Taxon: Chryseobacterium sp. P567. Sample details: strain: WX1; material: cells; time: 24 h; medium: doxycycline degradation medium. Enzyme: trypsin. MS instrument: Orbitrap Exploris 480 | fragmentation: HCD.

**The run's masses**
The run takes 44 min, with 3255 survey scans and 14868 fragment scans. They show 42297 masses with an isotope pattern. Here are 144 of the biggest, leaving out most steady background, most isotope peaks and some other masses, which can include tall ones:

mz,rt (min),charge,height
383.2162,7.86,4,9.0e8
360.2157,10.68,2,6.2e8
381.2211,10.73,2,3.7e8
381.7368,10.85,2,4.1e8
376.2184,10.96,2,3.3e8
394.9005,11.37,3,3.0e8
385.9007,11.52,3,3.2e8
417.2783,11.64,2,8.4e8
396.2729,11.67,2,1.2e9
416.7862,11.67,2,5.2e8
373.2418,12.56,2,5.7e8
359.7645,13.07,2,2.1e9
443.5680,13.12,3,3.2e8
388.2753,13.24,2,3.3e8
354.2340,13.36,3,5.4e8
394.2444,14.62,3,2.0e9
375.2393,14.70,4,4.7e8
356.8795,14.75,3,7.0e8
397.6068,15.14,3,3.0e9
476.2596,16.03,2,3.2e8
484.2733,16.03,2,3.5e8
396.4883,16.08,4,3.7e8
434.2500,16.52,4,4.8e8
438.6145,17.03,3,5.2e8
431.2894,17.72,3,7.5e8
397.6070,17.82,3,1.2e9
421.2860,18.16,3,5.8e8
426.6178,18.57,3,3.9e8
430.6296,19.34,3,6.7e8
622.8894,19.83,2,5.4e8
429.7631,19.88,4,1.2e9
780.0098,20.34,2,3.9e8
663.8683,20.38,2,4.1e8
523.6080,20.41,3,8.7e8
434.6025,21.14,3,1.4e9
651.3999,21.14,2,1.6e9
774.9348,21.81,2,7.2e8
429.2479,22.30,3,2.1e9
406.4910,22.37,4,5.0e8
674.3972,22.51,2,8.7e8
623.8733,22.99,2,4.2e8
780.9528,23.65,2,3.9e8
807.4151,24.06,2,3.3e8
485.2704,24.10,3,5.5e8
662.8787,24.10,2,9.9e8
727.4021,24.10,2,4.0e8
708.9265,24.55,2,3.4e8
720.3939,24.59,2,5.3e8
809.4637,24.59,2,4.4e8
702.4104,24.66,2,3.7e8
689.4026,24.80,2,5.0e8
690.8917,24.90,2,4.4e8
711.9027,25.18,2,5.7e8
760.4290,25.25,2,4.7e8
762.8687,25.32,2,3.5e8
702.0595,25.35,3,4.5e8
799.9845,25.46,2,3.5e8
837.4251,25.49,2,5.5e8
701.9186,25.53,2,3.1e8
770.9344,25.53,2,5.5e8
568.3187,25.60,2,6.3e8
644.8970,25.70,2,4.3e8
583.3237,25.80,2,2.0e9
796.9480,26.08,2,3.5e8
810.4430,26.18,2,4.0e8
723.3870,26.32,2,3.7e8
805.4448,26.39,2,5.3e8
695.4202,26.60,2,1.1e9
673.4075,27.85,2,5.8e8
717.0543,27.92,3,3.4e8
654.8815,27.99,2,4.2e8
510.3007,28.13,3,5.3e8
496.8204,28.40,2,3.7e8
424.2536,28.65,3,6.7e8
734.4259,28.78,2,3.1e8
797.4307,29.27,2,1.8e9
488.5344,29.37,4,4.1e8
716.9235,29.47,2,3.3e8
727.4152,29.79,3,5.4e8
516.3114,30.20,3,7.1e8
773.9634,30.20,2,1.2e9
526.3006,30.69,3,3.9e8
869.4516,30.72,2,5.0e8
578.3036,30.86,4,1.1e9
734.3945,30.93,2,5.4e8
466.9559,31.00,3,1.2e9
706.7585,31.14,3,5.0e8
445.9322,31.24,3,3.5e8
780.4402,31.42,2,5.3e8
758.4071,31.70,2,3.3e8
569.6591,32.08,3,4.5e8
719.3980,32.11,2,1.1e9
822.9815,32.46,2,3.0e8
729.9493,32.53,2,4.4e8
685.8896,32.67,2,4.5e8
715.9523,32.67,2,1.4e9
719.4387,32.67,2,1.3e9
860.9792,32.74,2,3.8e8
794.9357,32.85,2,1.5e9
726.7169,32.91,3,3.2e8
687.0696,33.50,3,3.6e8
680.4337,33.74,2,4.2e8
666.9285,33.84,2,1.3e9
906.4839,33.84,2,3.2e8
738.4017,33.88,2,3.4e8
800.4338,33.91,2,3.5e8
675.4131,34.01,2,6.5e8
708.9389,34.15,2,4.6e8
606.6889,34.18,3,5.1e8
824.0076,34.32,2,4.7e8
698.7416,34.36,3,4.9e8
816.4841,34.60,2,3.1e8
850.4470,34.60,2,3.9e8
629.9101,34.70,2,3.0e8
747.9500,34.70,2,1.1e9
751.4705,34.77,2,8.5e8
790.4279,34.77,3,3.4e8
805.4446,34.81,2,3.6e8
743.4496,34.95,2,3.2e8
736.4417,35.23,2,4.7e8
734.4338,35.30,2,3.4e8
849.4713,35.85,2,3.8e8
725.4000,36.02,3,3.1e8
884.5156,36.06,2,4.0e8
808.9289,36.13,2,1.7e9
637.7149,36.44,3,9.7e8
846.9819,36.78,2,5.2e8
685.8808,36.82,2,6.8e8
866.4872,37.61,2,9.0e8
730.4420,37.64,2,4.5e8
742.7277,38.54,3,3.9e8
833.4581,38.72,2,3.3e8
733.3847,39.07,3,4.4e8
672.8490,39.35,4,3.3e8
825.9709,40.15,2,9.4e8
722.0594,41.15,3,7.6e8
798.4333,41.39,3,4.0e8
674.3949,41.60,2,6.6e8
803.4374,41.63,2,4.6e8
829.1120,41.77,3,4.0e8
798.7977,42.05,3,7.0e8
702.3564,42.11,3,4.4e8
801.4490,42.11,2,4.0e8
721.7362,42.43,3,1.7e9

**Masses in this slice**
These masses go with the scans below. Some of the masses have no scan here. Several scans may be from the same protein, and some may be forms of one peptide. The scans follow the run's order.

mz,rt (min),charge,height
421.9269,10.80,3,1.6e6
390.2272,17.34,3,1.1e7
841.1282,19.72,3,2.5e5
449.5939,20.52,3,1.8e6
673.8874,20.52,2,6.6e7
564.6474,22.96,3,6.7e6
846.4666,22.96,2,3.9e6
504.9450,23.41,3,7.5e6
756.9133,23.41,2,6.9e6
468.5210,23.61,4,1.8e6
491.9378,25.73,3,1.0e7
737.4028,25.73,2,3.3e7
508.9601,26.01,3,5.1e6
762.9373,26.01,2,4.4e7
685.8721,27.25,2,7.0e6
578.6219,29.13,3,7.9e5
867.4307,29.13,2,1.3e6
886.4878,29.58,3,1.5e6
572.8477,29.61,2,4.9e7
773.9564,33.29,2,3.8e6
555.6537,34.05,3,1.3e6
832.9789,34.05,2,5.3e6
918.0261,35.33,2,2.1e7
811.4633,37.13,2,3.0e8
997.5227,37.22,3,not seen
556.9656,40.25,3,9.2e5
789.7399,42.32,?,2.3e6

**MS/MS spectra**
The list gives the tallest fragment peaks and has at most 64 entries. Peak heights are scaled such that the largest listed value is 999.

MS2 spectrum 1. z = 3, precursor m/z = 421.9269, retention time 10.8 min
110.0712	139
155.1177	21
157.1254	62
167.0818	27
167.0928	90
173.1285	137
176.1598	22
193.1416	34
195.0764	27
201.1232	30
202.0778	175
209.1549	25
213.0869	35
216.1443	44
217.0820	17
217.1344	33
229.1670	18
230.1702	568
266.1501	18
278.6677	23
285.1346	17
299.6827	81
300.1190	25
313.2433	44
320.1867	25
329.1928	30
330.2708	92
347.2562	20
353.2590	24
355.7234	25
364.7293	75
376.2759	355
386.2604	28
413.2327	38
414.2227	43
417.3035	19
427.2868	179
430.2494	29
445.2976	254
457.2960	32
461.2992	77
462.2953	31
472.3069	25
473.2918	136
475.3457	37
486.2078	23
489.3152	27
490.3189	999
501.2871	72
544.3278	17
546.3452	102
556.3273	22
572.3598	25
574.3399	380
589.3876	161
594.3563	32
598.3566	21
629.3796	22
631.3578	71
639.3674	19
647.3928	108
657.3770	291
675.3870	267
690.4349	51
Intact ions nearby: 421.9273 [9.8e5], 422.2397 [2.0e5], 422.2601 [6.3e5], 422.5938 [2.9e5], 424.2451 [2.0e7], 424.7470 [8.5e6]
Suggested sequence: K[TMT6plex]SETVNK[TMT6plex] 75% / [TMT6plex]-KSETVNK[TMT6plex] 10%
Positional isomers that this scan does not fully resolve.
Labelled peaks (first sequence): 173.1285 = internal TV-CO | 201.1232 = internal TV | 217.0820 = internal SE | 230.1702 = intact tag | 278.6677 = b3-H2O²⁺ | 329.1928 = b4-H2O²⁺ | 330.2708 = a1 | 376.2759 = y1 | 417.3035 = a2 | 427.2868 = b2-H2O | 445.2976 = b2 | 472.3069 = y2-H2O | 473.2918 = y2-NH3 | 490.3189 = y2 | 546.3452 = a3 | 556.3273 = b3-H2O | 572.3598 = y3-NH3 | 574.3399 = b3 | 589.3876 = y3 | 647.3928 = a4 | 657.3770 = b4-H2O | 675.3870 = b4 | 690.4349 = y4

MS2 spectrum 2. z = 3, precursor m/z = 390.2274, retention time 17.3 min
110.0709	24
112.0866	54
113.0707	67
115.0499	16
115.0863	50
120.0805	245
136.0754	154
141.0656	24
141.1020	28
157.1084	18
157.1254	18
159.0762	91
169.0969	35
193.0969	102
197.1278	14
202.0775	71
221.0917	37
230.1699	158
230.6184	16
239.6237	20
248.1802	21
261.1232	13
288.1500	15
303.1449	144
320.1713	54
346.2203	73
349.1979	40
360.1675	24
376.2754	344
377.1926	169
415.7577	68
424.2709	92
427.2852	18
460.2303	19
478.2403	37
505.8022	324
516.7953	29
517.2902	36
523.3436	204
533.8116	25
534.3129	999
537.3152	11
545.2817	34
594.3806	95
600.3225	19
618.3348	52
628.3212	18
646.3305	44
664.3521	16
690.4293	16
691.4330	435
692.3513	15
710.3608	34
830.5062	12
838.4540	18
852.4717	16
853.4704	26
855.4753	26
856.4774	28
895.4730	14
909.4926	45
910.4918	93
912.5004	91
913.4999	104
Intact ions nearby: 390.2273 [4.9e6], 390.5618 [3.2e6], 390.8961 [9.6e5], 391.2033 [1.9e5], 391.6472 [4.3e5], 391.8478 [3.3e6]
Suggested sequence: TGYRPAFK[TMT6plex] 99%
Labelled peaks: 112.0866 = immonium R-NH3 | 120.0805 = immonium F | 136.0754 = immonium Y | 141.0656 = b2-H2O | 141.1020 = internal PA-CO | 159.0762 = b2 | 169.0969 = internal PA | 193.0969 = internal GY-CO | 221.0917 = internal GY | 230.1699 = intact tag | 230.6184 = b4-H2O²⁺ | 239.6237 = b4²⁺ | 288.1500 = b5²⁺ | 320.1713 = internal YR | 346.2203 = y4²⁺ | 376.2754 = y1 | 377.1926 = internal GYR | 415.7577 = y5-NH3²⁺ | 424.2709 = y5²⁺ | 460.2303 = b4-H2O | 478.2403 = b4 | 505.8022 = y6²⁺ | 523.3436 = y2 | 534.3129 = y7²⁺ | 594.3806 = y3 | 618.3348 = a6 | 628.3212 = b6-H2O | 646.3305 = b6 | 691.4330 = y4 | 830.5062 = y5-NH3

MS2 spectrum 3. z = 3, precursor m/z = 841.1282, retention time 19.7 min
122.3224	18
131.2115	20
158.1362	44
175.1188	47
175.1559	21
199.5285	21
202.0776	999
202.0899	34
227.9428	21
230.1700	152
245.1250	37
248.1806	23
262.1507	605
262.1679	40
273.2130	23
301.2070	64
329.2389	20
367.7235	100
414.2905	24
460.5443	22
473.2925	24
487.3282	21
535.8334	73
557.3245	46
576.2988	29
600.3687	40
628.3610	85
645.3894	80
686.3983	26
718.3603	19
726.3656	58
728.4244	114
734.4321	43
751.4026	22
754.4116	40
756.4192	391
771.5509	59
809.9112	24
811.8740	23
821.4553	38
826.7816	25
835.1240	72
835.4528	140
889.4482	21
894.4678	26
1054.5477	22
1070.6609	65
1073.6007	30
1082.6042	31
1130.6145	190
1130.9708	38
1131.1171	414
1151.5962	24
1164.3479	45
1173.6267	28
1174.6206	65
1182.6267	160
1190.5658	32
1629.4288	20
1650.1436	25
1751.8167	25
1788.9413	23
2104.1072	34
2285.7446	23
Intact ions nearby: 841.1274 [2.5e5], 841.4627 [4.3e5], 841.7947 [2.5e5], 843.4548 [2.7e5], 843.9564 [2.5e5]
Suggested sequence: [TMT6plex]-AIK[TMT6plex]PSDATEAETDK[TMT6plex]N[Deamidated]SR 99%
Labelled peaks: 175.1188 = y1 | 230.1700 = intact tag | 245.1250 = y2-NH3 | 262.1507 = y2 | 273.2130 = a1 | 301.2070 = b1 | 367.7235 = y4²⁺ | 414.2905 = b2 | 535.8334 = b6²⁺ | 686.3983 = b9²⁺ | 726.3656 = y11²⁺ | 734.4321 = y4 | 771.5509 = b3 | 835.1240 = p-H2O³⁺ | 835.4528 = p-NH3³⁺ | 894.4678 = b13²⁺ | 1054.5477 = y15²⁺ | 1070.6609 = b6 | 1130.6145 = b15²⁺ | 1131.1171 = b15²⁺ M+1

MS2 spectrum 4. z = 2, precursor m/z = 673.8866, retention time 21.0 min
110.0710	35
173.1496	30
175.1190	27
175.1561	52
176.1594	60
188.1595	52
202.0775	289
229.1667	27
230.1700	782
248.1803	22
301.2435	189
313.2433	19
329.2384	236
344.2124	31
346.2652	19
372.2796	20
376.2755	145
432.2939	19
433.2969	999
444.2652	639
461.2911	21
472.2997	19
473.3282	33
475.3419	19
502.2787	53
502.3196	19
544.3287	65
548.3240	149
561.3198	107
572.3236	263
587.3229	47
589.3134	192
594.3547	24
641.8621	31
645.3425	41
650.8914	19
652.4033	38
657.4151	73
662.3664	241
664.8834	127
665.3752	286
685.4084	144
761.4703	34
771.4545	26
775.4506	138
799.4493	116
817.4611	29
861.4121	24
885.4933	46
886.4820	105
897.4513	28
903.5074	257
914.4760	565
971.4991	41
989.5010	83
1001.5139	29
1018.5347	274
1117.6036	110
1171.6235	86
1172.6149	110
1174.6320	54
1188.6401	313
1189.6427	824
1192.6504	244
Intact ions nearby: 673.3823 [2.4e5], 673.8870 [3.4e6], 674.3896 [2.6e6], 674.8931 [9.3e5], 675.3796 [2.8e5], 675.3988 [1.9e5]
Suggested sequence: [TMT6plex]-VDQLNN[Deamidated]GK[TMT6plex] 99%
Labelled peaks: 230.1700 = intact tag | 301.2435 = a1 | 329.2384 = b1 | 376.2755 = y1 | 433.2969 = y2 | 444.2652 = b2 | 544.3287 = a3 | 548.3240 = y3 | 572.3236 = b3 | 645.3425 = y4-NH3 | 657.4151 = a4 | 662.3664 = y4 | 664.8834 = p-H2O²⁺ | 665.3752 = p-NH3²⁺ | 685.4084 = b4 | 771.4545 = a5 | 775.4506 = y5 | 799.4493 = b5 | 886.4820 = y6-NH3 | 897.4513 = b6-NH3 | 903.5074 = y6 | 914.4760 = b6 | 971.4991 = b7 | 1001.5139 = y7-NH3 | 1018.5347 = y7

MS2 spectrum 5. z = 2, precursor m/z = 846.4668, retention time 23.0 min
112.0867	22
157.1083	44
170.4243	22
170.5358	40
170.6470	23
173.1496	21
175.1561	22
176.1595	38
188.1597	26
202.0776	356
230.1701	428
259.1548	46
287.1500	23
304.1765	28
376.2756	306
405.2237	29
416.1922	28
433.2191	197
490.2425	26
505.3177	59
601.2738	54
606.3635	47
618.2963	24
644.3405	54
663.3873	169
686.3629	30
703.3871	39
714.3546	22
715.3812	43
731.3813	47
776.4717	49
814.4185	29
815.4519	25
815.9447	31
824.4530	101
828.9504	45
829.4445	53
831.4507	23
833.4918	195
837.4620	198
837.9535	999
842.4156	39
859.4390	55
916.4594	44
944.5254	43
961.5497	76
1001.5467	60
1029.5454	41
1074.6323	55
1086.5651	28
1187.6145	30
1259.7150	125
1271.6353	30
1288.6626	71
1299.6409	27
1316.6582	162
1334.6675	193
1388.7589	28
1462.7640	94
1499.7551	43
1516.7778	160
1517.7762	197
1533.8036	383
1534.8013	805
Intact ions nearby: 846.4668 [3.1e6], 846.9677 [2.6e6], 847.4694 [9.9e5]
Suggested sequence: RFEGQLQGLGTEK[TMT6plex] 99%
Labelled peaks: 112.0867 = immonium R-NH3 | 230.1701 = intact tag | 287.1500 = b2-NH3 | 304.1765 = b2 | 376.2756 = y1 | 405.2237 = a3 | 416.1922 = b3-NH3 | 433.2191 = b3 | 490.2425 = b4 | 505.3177 = y2 | 601.2738 = b5-NH3 | 606.3635 = y3 | 618.2963 = b5 | 663.3873 = y4 | 686.3629 = y11-NH3²⁺ | 703.3871 = a6 | 714.3546 = b6-NH3 | 731.3813 = b6 | 776.4717 = y5 | 831.4507 = a7 | 833.4918 = y6 | 837.4620 = p-H2O²⁺ | 837.9535 = p-NH3²⁺ | 842.4156 = b7-NH3 | 859.4390 = b7 | 916.4594 = b8 | 944.5254 = y7-NH3 | 961.5497 = y7 | 1001.5467 = a9 | 1029.5454 = b9 | 1074.6323 = y8 | 1086.5651 = b10 | 1187.6145 = b11 | 1259.7150 = y10 | 1288.6626 = a12 | 1299.6409 = b12-NH3 | 1316.6582 = b12 | 1388.7589 = y11

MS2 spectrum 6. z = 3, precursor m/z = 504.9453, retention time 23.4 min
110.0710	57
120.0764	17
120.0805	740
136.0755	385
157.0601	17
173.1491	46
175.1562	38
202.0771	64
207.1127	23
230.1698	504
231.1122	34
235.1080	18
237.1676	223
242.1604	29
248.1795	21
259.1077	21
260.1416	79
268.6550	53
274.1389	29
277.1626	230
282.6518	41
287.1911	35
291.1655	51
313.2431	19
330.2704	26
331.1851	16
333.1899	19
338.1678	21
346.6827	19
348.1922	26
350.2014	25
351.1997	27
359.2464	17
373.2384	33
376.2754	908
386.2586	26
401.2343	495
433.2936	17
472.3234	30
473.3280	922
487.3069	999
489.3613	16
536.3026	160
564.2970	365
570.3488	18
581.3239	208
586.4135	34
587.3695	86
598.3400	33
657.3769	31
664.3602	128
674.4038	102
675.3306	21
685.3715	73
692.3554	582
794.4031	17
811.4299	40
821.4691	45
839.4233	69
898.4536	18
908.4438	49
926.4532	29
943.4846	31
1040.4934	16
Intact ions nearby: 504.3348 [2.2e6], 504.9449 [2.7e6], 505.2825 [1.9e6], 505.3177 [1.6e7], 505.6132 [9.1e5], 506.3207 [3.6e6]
Suggested sequence: [TMT6plex]-GNYQFSNPK[TMT6plex] 99%
Labelled peaks: 120.0805 = immonium F | 136.0755 = immonium Y | 207.1127 = internal FS-CO | 230.1698 = intact tag | 235.1080 = internal FS | 237.1676 = y2²⁺ | 287.1911 = b1 | 359.2464 = y1-NH3 | 373.2384 = a2 | 376.2754 = y1 | 401.2343 = b2 | 473.3280 = y2 | 536.3026 = a3 | 564.2970 = b3 | 570.3488 = y3-NH3 | 587.3695 = y3 | 657.3769 = y4-NH3 | 664.3602 = a4 | 674.4038 = y4 | 675.3306 = b4-NH3 | 692.3554 = b4 | 811.4299 = a5 | 821.4691 = y5 | 839.4233 = b5 | 908.4438 = b6-H2O | 926.4532 = b6 | 1040.4934 = b7

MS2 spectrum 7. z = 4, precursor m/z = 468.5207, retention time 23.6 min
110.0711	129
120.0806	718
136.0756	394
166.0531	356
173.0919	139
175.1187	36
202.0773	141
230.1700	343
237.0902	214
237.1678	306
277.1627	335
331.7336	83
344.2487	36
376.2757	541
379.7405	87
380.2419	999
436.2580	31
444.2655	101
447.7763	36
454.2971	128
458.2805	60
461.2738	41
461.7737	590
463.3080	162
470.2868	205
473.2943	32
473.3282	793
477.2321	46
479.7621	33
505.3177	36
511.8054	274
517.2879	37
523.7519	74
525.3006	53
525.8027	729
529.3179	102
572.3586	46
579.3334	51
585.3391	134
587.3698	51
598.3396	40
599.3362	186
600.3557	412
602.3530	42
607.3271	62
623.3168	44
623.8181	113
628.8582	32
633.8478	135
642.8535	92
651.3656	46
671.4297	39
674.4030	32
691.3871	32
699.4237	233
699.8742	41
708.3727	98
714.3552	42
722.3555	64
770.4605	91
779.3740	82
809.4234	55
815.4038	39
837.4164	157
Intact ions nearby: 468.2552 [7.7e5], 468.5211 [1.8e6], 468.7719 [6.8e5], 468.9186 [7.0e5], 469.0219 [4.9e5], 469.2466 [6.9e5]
Compared with scan 6, this peptide measures about 358.24 Da heavier. The peaks in common include that scan's y1, y2, y2²⁺, y3 and y4.
Suggested sequence: [TMT6plex]-K[TMT6plex]GN[Deamidated]YQFSNPK[TMT6plex] 95%
Labelled peaks: 120.0806 = immonium F | 136.0756 = immonium Y | 230.1700 = intact tag | 237.1678 = y2²⁺ | 376.2757 = y1 | 380.2419 = b3²⁺ | 461.7737 = b4²⁺ | 473.3282 = y2 | 517.2879 = b5-NH3²⁺ | 525.8027 = b5²⁺ | 587.3698 = y3 | 599.3362 = b6²⁺ | 633.8478 = b7-H2O²⁺ | 642.8535 = b7²⁺ | 674.4030 = y4 | 699.8742 = b8²⁺

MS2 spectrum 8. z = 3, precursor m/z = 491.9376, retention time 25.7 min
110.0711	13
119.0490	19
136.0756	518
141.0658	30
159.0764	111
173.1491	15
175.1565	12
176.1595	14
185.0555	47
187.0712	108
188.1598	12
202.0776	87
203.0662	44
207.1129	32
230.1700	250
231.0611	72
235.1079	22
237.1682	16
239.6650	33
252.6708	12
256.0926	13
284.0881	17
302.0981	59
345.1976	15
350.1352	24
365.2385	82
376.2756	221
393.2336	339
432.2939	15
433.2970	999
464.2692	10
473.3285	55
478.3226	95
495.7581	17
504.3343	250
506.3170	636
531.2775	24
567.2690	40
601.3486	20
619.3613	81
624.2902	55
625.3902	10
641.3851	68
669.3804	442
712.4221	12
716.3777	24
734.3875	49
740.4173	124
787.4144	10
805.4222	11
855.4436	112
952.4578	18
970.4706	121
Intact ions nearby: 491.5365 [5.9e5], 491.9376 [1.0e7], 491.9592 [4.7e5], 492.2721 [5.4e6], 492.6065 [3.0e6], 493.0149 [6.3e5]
Suggested sequence: [TMT6plex]-YIYADDAGK[TMT6plex] 99%
Labelled peaks: 136.0756 = immonium Y | 159.0764 = internal AD-CO | 187.0712 = internal AD | 203.0662 = internal DD-CO | 207.1129 = internal YA-CO | 230.1700 = intact tag | 231.0611 = internal DD | 235.1079 = internal YA | 252.6708 = y3²⁺ | 302.0981 = internal ADD | 350.1352 = internal YAD | 365.2385 = a1 | 376.2756 = y1 | 393.2336 = b1 | 433.2970 = y2 | 478.3226 = a2 | 504.3343 = y3 | 506.3170 = b2 | 601.3486 = y4-H2O | 619.3613 = y4 | 641.3851 = a3 | 669.3804 = b3 | 712.4221 = a4 | 716.3777 = y5-H2O | 734.3875 = y5 | 740.4173 = b4 | 787.4144 = y6-H2O | 805.4222 = y6 | 855.4436 = b5 | 952.4578 = b6-H2O | 970.4706 = b6

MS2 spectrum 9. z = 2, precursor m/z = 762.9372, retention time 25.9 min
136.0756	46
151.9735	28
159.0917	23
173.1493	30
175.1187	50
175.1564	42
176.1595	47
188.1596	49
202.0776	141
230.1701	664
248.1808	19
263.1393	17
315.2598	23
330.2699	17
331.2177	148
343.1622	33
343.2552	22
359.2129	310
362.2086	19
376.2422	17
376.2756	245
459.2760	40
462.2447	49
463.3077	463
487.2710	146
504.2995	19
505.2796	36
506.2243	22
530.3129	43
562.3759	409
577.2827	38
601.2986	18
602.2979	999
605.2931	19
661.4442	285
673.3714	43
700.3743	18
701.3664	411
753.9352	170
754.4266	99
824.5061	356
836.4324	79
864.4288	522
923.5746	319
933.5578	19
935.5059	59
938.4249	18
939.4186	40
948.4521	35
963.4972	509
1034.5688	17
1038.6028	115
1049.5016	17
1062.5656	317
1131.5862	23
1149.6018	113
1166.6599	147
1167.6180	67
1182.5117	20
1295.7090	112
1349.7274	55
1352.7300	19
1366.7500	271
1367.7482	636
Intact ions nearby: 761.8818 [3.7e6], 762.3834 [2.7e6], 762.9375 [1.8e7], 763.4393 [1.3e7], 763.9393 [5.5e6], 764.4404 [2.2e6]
Suggested sequence: [TMT6plex]-EQDVYVVSK[TMT6plex] 99%
Labelled peaks: 136.0756 = immonium Y | 230.1701 = intact tag | 263.1393 = internal VY | 331.2177 = a1 | 343.1622 = internal QDV | 359.2129 = b1 | 362.2086 = internal VYV | 376.2756 = y1 | 459.2760 = a2 | 463.3077 = y2 | 487.2710 = b2 | 506.2243 = internal QDVY | 562.3759 = y3 | 602.2979 = b3 | 661.4442 = y4 | 673.3714 = a4 | 701.3664 = b4 | 753.9352 = p-H2O²⁺ | 754.4266 = p-NH3²⁺ | 824.5061 = y5 | 836.4324 = a5 | 864.4288 = b5 | 923.5746 = y6 | 935.5059 = a6 | 963.4972 = b6 | 1034.5688 = a7 | 1038.6028 = y7 | 1062.5656 = b7 | 1131.5862 = b8-H2O | 1149.6018 = b8 | 1166.6599 = y8

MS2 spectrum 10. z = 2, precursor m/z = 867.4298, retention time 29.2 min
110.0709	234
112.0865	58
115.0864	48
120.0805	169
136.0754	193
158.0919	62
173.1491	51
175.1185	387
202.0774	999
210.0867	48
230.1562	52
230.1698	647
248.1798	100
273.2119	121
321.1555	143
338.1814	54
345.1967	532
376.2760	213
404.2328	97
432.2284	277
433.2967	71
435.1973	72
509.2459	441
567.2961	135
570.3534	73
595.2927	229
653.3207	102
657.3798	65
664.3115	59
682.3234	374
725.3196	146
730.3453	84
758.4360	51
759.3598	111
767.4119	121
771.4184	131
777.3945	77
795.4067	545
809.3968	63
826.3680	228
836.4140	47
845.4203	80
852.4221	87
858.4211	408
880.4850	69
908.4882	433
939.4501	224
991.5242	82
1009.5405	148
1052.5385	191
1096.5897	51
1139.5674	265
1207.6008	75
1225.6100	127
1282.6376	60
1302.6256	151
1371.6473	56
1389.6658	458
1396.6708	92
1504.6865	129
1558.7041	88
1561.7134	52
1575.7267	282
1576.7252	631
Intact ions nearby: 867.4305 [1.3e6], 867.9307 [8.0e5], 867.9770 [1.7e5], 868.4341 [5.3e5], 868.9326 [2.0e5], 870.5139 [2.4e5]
Suggested sequence: [TMT6plex]-DSYSLLTSEGNYR 99%
Labelled peaks: 112.0865 = immonium R-NH3 | 136.0754 = immonium Y | 158.0919 = y1-NH3 | 175.1185 = y1 | 230.1698 = intact tag | 321.1555 = y2-NH3 | 338.1814 = y2 | 345.1967 = b1 | 404.2328 = a2 | 432.2284 = b2 | 435.1973 = y3-NH3 | 509.2459 = y4 | 567.2961 = a3 | 595.2927 = b3 | 664.3115 = b4-H2O | 682.3234 = b4 | 725.3196 = y6 | 767.4119 = a5 | 777.3945 = b5-H2O | 795.4067 = b5 | 826.3680 = y7 | 858.4211 = p-H2O²⁺ | 908.4882 = b6 | 939.4501 = y8 | 991.5242 = b7-H2O | 1009.5405 = b7 | 1052.5385 = y9 | 1139.5674 = y10 | 1207.6008 = b9-H2O | 1225.6100 = b9 | 1282.6376 = b10 | 1302.6256 = y11 | 1371.6473 = y12-H2O | 1389.6658 = y12 | 1396.6708 = b11

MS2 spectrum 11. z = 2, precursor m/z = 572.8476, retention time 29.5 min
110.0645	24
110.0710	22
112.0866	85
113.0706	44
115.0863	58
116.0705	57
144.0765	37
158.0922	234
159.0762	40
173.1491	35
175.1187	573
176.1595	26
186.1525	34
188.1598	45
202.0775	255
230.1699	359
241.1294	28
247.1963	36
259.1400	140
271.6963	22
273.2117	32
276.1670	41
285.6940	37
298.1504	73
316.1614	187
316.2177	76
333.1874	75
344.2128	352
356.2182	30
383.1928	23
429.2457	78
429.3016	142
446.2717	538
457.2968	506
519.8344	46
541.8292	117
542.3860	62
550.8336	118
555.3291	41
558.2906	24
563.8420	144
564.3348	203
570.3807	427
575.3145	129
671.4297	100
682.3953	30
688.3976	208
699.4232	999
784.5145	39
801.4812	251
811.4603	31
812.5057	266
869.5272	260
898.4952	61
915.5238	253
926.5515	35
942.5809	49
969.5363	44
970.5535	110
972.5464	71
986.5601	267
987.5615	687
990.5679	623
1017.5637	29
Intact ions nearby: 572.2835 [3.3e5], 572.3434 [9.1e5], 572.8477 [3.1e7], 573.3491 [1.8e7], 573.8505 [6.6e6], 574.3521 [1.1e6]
Suggested sequence: [TMT6plex]-NLIELGTR 99%
Labelled peaks: 112.0866 = immonium R-NH3 | 158.0922 = y1-NH3 | 159.0762 = internal GT | 175.1187 = y1 | 230.1699 = intact tag | 259.1400 = y2-NH3 | 276.1670 = y2 | 316.1614 = y3-NH3 | 316.2177 = a1 | 333.1874 = y3 | 344.2128 = b1 | 356.2182 = internal LIE | 429.2457 = y4-NH3 | 429.3016 = a2 | 446.2717 = y4 | 457.2968 = b2 | 542.3860 = a3 | 558.2906 = y5-NH3 | 563.8420 = p-H2O²⁺ | 564.3348 = p-NH3²⁺ | 570.3807 = b3 | 575.3145 = y5 | 671.4297 = a4 | 682.3953 = b4-NH3 | 688.3976 = y6 | 699.4232 = b4 | 784.5145 = a5 | 801.4812 = y7 | 812.5057 = b5 | 869.5272 = b6

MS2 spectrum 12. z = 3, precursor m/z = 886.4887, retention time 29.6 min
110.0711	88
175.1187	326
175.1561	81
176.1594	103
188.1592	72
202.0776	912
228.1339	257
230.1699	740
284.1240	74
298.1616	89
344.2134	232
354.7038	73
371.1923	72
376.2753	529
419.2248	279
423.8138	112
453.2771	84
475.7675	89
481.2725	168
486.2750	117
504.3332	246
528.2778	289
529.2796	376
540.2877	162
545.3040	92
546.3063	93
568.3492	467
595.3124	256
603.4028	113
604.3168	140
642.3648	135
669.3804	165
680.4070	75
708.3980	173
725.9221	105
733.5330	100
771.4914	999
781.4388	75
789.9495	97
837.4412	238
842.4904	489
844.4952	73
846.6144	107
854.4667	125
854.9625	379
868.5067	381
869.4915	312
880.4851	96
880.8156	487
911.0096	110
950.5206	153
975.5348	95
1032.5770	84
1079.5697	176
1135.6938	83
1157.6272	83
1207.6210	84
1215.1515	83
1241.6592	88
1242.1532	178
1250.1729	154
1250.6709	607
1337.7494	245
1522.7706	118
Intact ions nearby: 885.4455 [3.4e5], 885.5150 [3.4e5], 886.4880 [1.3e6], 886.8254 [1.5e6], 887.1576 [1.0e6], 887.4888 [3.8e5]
Suggested sequence: [TMT6plex]-NHNIEIEQISDC[Carbamidomethyl]ELK[TMT6plex]K[TMT6plex] 99%
Labelled peaks: 110.0711 = immonium H | 228.1339 = internal NI | 230.1699 = intact tag | 298.1616 = b3²⁺ | 344.2134 = b1 | 354.7038 = b4²⁺ | 371.1923 = internal IEQ | 376.2753 = y1 | 419.2248 = b5²⁺ | 423.8138 = y3²⁺ | 453.2771 = a2 | 475.7675 = b6²⁺ | 481.2725 = b2 | 540.2877 = b7²⁺ | 568.3492 = y5²⁺ | 595.3124 = b3 | 604.3168 = b8²⁺ | 669.3804 = y7²⁺ | 680.4070 = a4 | 708.3980 = b4 | 725.9221 = y8²⁺ | 733.5330 = y2 | 781.4388 = y9-NH3²⁺ | 789.9495 = y9²⁺ | 837.4412 = b5 | 846.6144 = y3 | 854.4667 = y10²⁺ | 880.4851 = p-H2O³⁺ | 880.8156 = p-NH3³⁺ | 911.0096 = y11²⁺ | 950.5206 = b6 | 975.5348 = y12²⁺ | 1079.5697 = b7 | 1135.6938 = y5 | 1157.6272 = y15²⁺ | 1207.6210 = b8 | 1337.7494 = y7 | 1522.7706 = b11

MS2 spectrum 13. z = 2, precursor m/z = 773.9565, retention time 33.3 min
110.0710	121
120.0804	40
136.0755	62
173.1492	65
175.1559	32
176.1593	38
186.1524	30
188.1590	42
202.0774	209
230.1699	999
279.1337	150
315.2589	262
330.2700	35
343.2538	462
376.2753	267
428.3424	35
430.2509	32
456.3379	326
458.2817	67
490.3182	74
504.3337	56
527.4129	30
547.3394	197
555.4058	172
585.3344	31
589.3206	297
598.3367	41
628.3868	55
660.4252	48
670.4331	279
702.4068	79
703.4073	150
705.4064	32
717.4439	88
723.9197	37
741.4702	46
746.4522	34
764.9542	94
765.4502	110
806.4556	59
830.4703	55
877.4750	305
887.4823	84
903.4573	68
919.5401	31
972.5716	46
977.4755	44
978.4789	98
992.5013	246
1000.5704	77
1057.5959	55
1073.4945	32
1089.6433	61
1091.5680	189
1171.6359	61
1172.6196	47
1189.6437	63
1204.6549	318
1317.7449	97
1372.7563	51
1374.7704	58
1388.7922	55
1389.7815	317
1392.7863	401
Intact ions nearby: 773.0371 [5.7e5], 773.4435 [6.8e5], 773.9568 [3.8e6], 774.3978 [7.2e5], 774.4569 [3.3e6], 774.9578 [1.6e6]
Suggested sequence: [TMT6plex]-ILVDC[Carbamidomethyl]GLGNK[TMT6plex] 99%
Labelled peaks: 230.1699 = intact tag | 315.2589 = a1 | 343.2538 = b1 | 376.2753 = y1 | 428.3424 = a2 | 456.3379 = b2 | 490.3182 = y2 | 527.4129 = a3 | 547.3394 = y3 | 555.4058 = b3 | 660.4252 = y4 | 670.4331 = b4 | 717.4439 = y5 | 764.9542 = p-H2O²⁺ | 765.4502 = p-H2O²⁺ M+1 | 830.4703 = b5 | 877.4750 = y6 | 887.4823 = b6 | 972.5716 = a7 | 992.5013 = y7 | 1000.5704 = b7 | 1057.5959 = b8 | 1091.5680 = y8 | 1171.6359 = b9 | 1204.6549 = y9

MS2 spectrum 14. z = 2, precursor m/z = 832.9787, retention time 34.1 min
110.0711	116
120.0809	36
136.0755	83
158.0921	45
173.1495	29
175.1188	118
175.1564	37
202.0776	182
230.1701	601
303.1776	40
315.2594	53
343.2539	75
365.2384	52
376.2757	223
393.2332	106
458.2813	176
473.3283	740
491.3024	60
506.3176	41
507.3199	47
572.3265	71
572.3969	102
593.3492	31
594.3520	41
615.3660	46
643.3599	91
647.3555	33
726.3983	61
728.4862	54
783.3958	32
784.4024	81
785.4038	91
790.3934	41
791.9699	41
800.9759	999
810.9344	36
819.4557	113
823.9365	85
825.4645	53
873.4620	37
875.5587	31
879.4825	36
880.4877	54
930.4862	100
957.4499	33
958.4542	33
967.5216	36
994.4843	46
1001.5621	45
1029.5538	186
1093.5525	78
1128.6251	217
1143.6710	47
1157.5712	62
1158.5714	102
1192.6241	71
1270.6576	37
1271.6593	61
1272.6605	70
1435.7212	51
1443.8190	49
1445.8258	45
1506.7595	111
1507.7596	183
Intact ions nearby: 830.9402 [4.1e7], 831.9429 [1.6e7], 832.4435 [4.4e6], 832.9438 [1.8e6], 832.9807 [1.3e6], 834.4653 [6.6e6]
Suggested sequence: [TMT6plex]-LDGGAM[Oxidation]FGVVPK[TMT6plex] 99%
Labelled peaks: 120.0809 = immonium F | 230.1701 = intact tag | 315.2594 = a1 | 343.2539 = b1 | 376.2757 = y1 | 458.2813 = b2 | 473.3283 = y2 | 572.3265 = b4 | 572.3969 = y3 | 615.3660 = a5 | 643.3599 = b5 | 726.3983 = b6-CH4SO | 728.4862 = y5 | 790.3934 = b6 | 800.9759 = p-CH4SO²⁺ | 873.4620 = b7-CH4SO | 875.5587 = y6 | 930.4862 = b8-CH4SO | 994.4843 = b8 | 1029.5538 = b9-CH4SO | 1093.5525 = b9 | 1128.6251 = b10-CH4SO | 1143.6710 = y10-CH4SO | 1192.6241 = b10 | 1271.6593 = b11-H2O | 1272.6605 = b11-H2O M+1

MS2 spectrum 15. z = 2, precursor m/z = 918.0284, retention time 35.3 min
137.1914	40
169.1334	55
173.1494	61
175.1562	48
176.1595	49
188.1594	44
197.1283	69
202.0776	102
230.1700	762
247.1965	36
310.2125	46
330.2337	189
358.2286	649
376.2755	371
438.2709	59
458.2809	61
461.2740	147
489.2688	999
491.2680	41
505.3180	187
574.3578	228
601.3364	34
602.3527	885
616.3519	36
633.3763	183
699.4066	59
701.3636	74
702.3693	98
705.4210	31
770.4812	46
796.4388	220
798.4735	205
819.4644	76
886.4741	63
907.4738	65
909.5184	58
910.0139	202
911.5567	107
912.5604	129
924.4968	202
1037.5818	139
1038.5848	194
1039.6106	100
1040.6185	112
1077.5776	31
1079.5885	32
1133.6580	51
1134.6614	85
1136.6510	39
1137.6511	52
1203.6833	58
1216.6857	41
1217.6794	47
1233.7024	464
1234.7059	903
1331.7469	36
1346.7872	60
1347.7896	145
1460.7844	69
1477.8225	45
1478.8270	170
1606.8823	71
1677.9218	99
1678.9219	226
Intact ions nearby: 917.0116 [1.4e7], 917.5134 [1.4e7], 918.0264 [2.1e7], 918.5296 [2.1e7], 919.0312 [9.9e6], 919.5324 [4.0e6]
Suggested sequence: [TMT6plex]-QMLPVIQYQEK[TMT6plex] 99%
Labelled peaks: 169.1334 = internal PV-CO | 197.1283 = internal PV | 230.1700 = intact tag | 310.2125 = internal LPV | 330.2337 = a1 | 358.2286 = b1 | 376.2755 = y1 | 438.2709 = internal PVIQ | 461.2740 = a2 | 489.2688 = b2 | 505.3180 = y2 | 574.3578 = a3 | 601.3364 = internal PVIQY | 602.3527 = b3 | 616.3519 = y3-NH3 | 633.3763 = y3 | 699.4066 = b4 | 770.4812 = a5 | 796.4388 = y4 | 798.4735 = b5 | 907.4738 = y5-NH3 | 909.5184 = p-NH3²⁺ | 911.5567 = b6 | 924.4968 = y5 | 1037.5818 = y6 | 1039.6106 = b7 | 1040.6185 = b7 M+1 | 1136.6510 = y7 | 1137.6511 = y7 M+1 | 1216.6857 = y8-NH3 | 1217.6794 = y8-NH3 M+1 | 1233.7024 = y8 | 1346.7872 = y9 | 1477.8225 = y10

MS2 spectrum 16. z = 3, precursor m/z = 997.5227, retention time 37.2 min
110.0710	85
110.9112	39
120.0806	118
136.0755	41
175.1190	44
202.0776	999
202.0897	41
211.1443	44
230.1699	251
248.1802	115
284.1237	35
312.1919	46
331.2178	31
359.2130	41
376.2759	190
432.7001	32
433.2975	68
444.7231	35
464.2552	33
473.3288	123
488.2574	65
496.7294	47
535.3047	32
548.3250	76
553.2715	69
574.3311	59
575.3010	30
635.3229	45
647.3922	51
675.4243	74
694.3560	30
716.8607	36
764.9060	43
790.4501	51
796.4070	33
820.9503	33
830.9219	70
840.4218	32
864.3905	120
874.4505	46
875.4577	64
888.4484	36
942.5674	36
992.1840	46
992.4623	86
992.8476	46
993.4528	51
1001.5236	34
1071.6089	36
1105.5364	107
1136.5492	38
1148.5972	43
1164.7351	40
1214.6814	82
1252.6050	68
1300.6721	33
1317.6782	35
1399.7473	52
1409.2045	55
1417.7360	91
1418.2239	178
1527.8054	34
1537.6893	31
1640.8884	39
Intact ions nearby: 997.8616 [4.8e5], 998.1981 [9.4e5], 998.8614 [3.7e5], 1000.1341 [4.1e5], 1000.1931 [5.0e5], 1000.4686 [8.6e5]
Suggested sequence: [TMT6plex]-EEFNDQLFVLQQQAEQQGRPK[TMT6plex] 90%
Labelled peaks: 120.0806 = immonium F | 230.1699 = intact tag | 331.2178 = a1 | 359.2130 = b1 | 376.2759 = y1 | 473.3288 = y2 | 488.2574 = b2 | 635.3229 = b3 | 864.3905 = b5 | 942.5674 = y6 | 1071.6089 = y7 | 1105.5364 = b7 | 1252.6050 = b8

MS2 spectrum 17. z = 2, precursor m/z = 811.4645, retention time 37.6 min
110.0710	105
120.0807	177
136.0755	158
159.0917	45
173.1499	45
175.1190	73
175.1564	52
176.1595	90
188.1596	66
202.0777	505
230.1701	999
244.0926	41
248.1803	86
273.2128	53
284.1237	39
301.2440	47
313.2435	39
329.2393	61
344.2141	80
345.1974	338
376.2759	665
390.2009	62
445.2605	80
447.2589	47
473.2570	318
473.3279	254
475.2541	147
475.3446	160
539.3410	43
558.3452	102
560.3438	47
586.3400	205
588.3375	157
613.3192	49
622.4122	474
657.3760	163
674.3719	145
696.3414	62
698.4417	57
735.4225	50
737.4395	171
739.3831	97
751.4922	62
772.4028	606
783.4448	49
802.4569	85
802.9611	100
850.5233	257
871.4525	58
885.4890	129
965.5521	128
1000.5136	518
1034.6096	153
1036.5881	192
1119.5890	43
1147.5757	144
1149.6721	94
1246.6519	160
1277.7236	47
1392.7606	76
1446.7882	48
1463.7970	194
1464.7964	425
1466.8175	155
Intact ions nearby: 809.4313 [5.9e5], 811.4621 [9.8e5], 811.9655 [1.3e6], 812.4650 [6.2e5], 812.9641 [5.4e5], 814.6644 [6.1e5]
Suggested sequence: [TMT6plex]-DQLADIDFVK[TMT6plex] 99%
Labelled peaks: 120.0807 = immonium F | 230.1701 = intact tag | 345.1974 = b1 | 376.2759 = y1 | 445.2605 = a2 | 473.2570 = b2 | 475.2541 = internal IDFV | 475.3446 = y2 | 558.3452 = a3 | 586.3400 = b3 | 622.4122 = y3 | 657.3760 = b4 | 737.4395 = y4 | 772.4028 = b5 | 802.4569 = p-H2O²⁺ | 802.9611 = p-H2O²⁺ M+1 | 850.5233 = y5 | 885.4890 = b6 | 965.5521 = y6 | 1000.5136 = b7 | 1036.5881 = y7 | 1119.5890 = a8 | 1147.5757 = b8 | 1149.6721 = y8 | 1246.6519 = b9 | 1277.7236 = y9

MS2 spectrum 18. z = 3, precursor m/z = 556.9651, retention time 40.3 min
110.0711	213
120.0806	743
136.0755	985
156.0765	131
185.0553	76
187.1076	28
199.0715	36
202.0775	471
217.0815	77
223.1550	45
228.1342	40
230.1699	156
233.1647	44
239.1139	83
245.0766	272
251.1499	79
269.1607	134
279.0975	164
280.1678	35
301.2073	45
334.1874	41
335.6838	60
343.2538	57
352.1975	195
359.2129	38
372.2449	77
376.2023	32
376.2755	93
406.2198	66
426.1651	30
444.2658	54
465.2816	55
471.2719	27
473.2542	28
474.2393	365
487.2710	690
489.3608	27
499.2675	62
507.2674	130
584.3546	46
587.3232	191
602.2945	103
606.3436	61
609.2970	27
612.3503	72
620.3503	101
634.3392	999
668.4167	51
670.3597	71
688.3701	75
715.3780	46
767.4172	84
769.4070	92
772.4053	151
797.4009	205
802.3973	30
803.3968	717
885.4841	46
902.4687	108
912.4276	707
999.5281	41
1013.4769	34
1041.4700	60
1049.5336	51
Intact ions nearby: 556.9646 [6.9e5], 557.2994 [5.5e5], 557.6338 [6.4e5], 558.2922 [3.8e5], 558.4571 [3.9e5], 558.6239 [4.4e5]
Suggested sequence: [TMT6plex]-EDITDVFLTHLH 99%
Labelled peaks: 110.0711 = immonium H | 120.0806 = immonium F | 156.0765 = y1 | 230.1699 = intact tag | 251.1499 = y2-H2O | 269.1607 = y2 | 334.1874 = internal LTH-H2O | 352.1975 = internal LTH | 359.2129 = b1 | 406.2198 = y3 | 465.2816 = internal LTHL | 474.2393 = b2 | 499.2675 = internal FLTH | 507.2674 = y4 | 587.3232 = b3 | 620.3503 = y5 | 670.3597 = b4-H2O | 688.3701 = b4 | 767.4172 = y6 | 803.3968 = b5 | 902.4687 = b6 | 1049.5336 = b7

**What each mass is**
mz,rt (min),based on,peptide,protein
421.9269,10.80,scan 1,K[TMT6plex]SETVNK[TMT6plex] (site uncertain),Periplasmic chaperone PpiD (A0A411DP82)
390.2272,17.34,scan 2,TGYRPAFK[TMT6plex],MBL fold metallo-hydrolase (A0A411DI21)
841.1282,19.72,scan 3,[TMT6plex]-AIK[TMT6plex]PSDATEAETDK[TMT6plex]N[Deamidated]SR,Periplasmic chaperone PpiD (A0A411DP82)
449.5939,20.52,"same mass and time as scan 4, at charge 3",[TMT6plex]-VDQLNN[Deamidated]GK[TMT6plex],Nucleotide sugar dehydrogenase (A0A411DJQ3)
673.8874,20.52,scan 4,[TMT6plex]-VDQLNN[Deamidated]GK[TMT6plex],Nucleotide sugar dehydrogenase (A0A411DJQ3)
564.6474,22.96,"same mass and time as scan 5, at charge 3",RFEGQLQGLGTEK[TMT6plex],Periplasmic chaperone PpiD (A0A411DP82)
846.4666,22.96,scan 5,RFEGQLQGLGTEK[TMT6plex],Periplasmic chaperone PpiD (A0A411DP82)
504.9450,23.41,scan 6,[TMT6plex]-GNYQFSNPK[TMT6plex],Periplasmic chaperone PpiD (A0A411DP82)
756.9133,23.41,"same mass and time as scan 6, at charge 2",[TMT6plex]-GNYQFSNPK[TMT6plex],Periplasmic chaperone PpiD (A0A411DP82)
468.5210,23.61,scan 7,[TMT6plex]-K[TMT6plex]GN[Deamidated]YQFSNPK[TMT6plex],Periplasmic chaperone PpiD (A0A411DP82)
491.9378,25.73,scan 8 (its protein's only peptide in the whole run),[TMT6plex]-YIYADDAGK[TMT6plex],Uncharacterized protein (A0A411DQ86) (rests on one peptide)
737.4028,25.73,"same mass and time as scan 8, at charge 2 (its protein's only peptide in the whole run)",[TMT6plex]-YIYADDAGK[TMT6plex],Uncharacterized protein (A0A411DQ86) (rests on one peptide)
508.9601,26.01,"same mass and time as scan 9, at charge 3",[TMT6plex]-EQDVYVVSK[TMT6plex],Periplasmic chaperone PpiD (A0A411DP82)
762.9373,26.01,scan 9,[TMT6plex]-EQDVYVVSK[TMT6plex],Periplasmic chaperone PpiD (A0A411DP82)
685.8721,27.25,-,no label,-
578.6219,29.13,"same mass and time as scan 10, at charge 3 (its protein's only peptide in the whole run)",[TMT6plex]-DSYSLLTSEGNYR,FtsQ-type POTRA domain-containing protein (A0A411DSE9) (rests on one peptide)
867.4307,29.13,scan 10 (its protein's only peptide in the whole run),[TMT6plex]-DSYSLLTSEGNYR,FtsQ-type POTRA domain-containing protein (A0A411DSE9) (rests on one peptide)
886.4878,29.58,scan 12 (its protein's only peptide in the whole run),[TMT6plex]-NHNIEIEQISDC[Carbamidomethyl]ELK[TMT6plex]K[TMT6plex],dCMP deaminase family protein (A0A411DNW6) (rests on one peptide)
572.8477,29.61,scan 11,[TMT6plex]-NLIELGTR,MBL fold metallo-hydrolase (A0A411DI21)
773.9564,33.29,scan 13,[TMT6plex]-ILVDC[Carbamidomethyl]GLGNK[TMT6plex],MBL fold metallo-hydrolase (A0A411DI21)
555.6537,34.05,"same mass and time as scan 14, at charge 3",[TMT6plex]-LDGGAM[Oxidation]FGVVPK[TMT6plex],MBL fold metallo-hydrolase (A0A411DI21)
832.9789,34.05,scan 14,[TMT6plex]-LDGGAM[Oxidation]FGVVPK[TMT6plex],MBL fold metallo-hydrolase (A0A411DI21)
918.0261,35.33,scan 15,[TMT6plex]-QMLPVIQYQEK[TMT6plex],MBL fold metallo-hydrolase (A0A411DI21)
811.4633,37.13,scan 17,[TMT6plex]-DQLADIDFVK[TMT6plex],Periplasmic chaperone PpiD (A0A411DP82)
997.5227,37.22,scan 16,[TMT6plex]-EEFNDQLFVLQQQAEQQGRPK[TMT6plex],Periplasmic chaperone PpiD (A0A411DP82)
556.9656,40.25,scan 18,[TMT6plex]-EDITDVFLTHLH,MBL fold metallo-hydrolase (A0A411DI21)
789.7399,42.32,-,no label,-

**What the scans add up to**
- Scans 1, 3, 5, 6, 7, 9, 16 and 17: 8 peptides of Periplasmic chaperone PpiD (EU348_13335, A0A411DP82, Chryseobacterium indologenes). These scans cover residues 54-74, 192-201, 327-335, 464-480, 500-509, 513-525 and 661-667 of its 717 residues.
- Scans 2, 11, 13, 14, 15 and 18: 6 peptides of MBL fold metallo-hydrolase (EU348_02130, A0A411DI21, Chryseobacterium indologenes). These scans cover residues 13-24, 37-44, 55-64, 93-104, 119-126 and 196-206 of its 288 residues.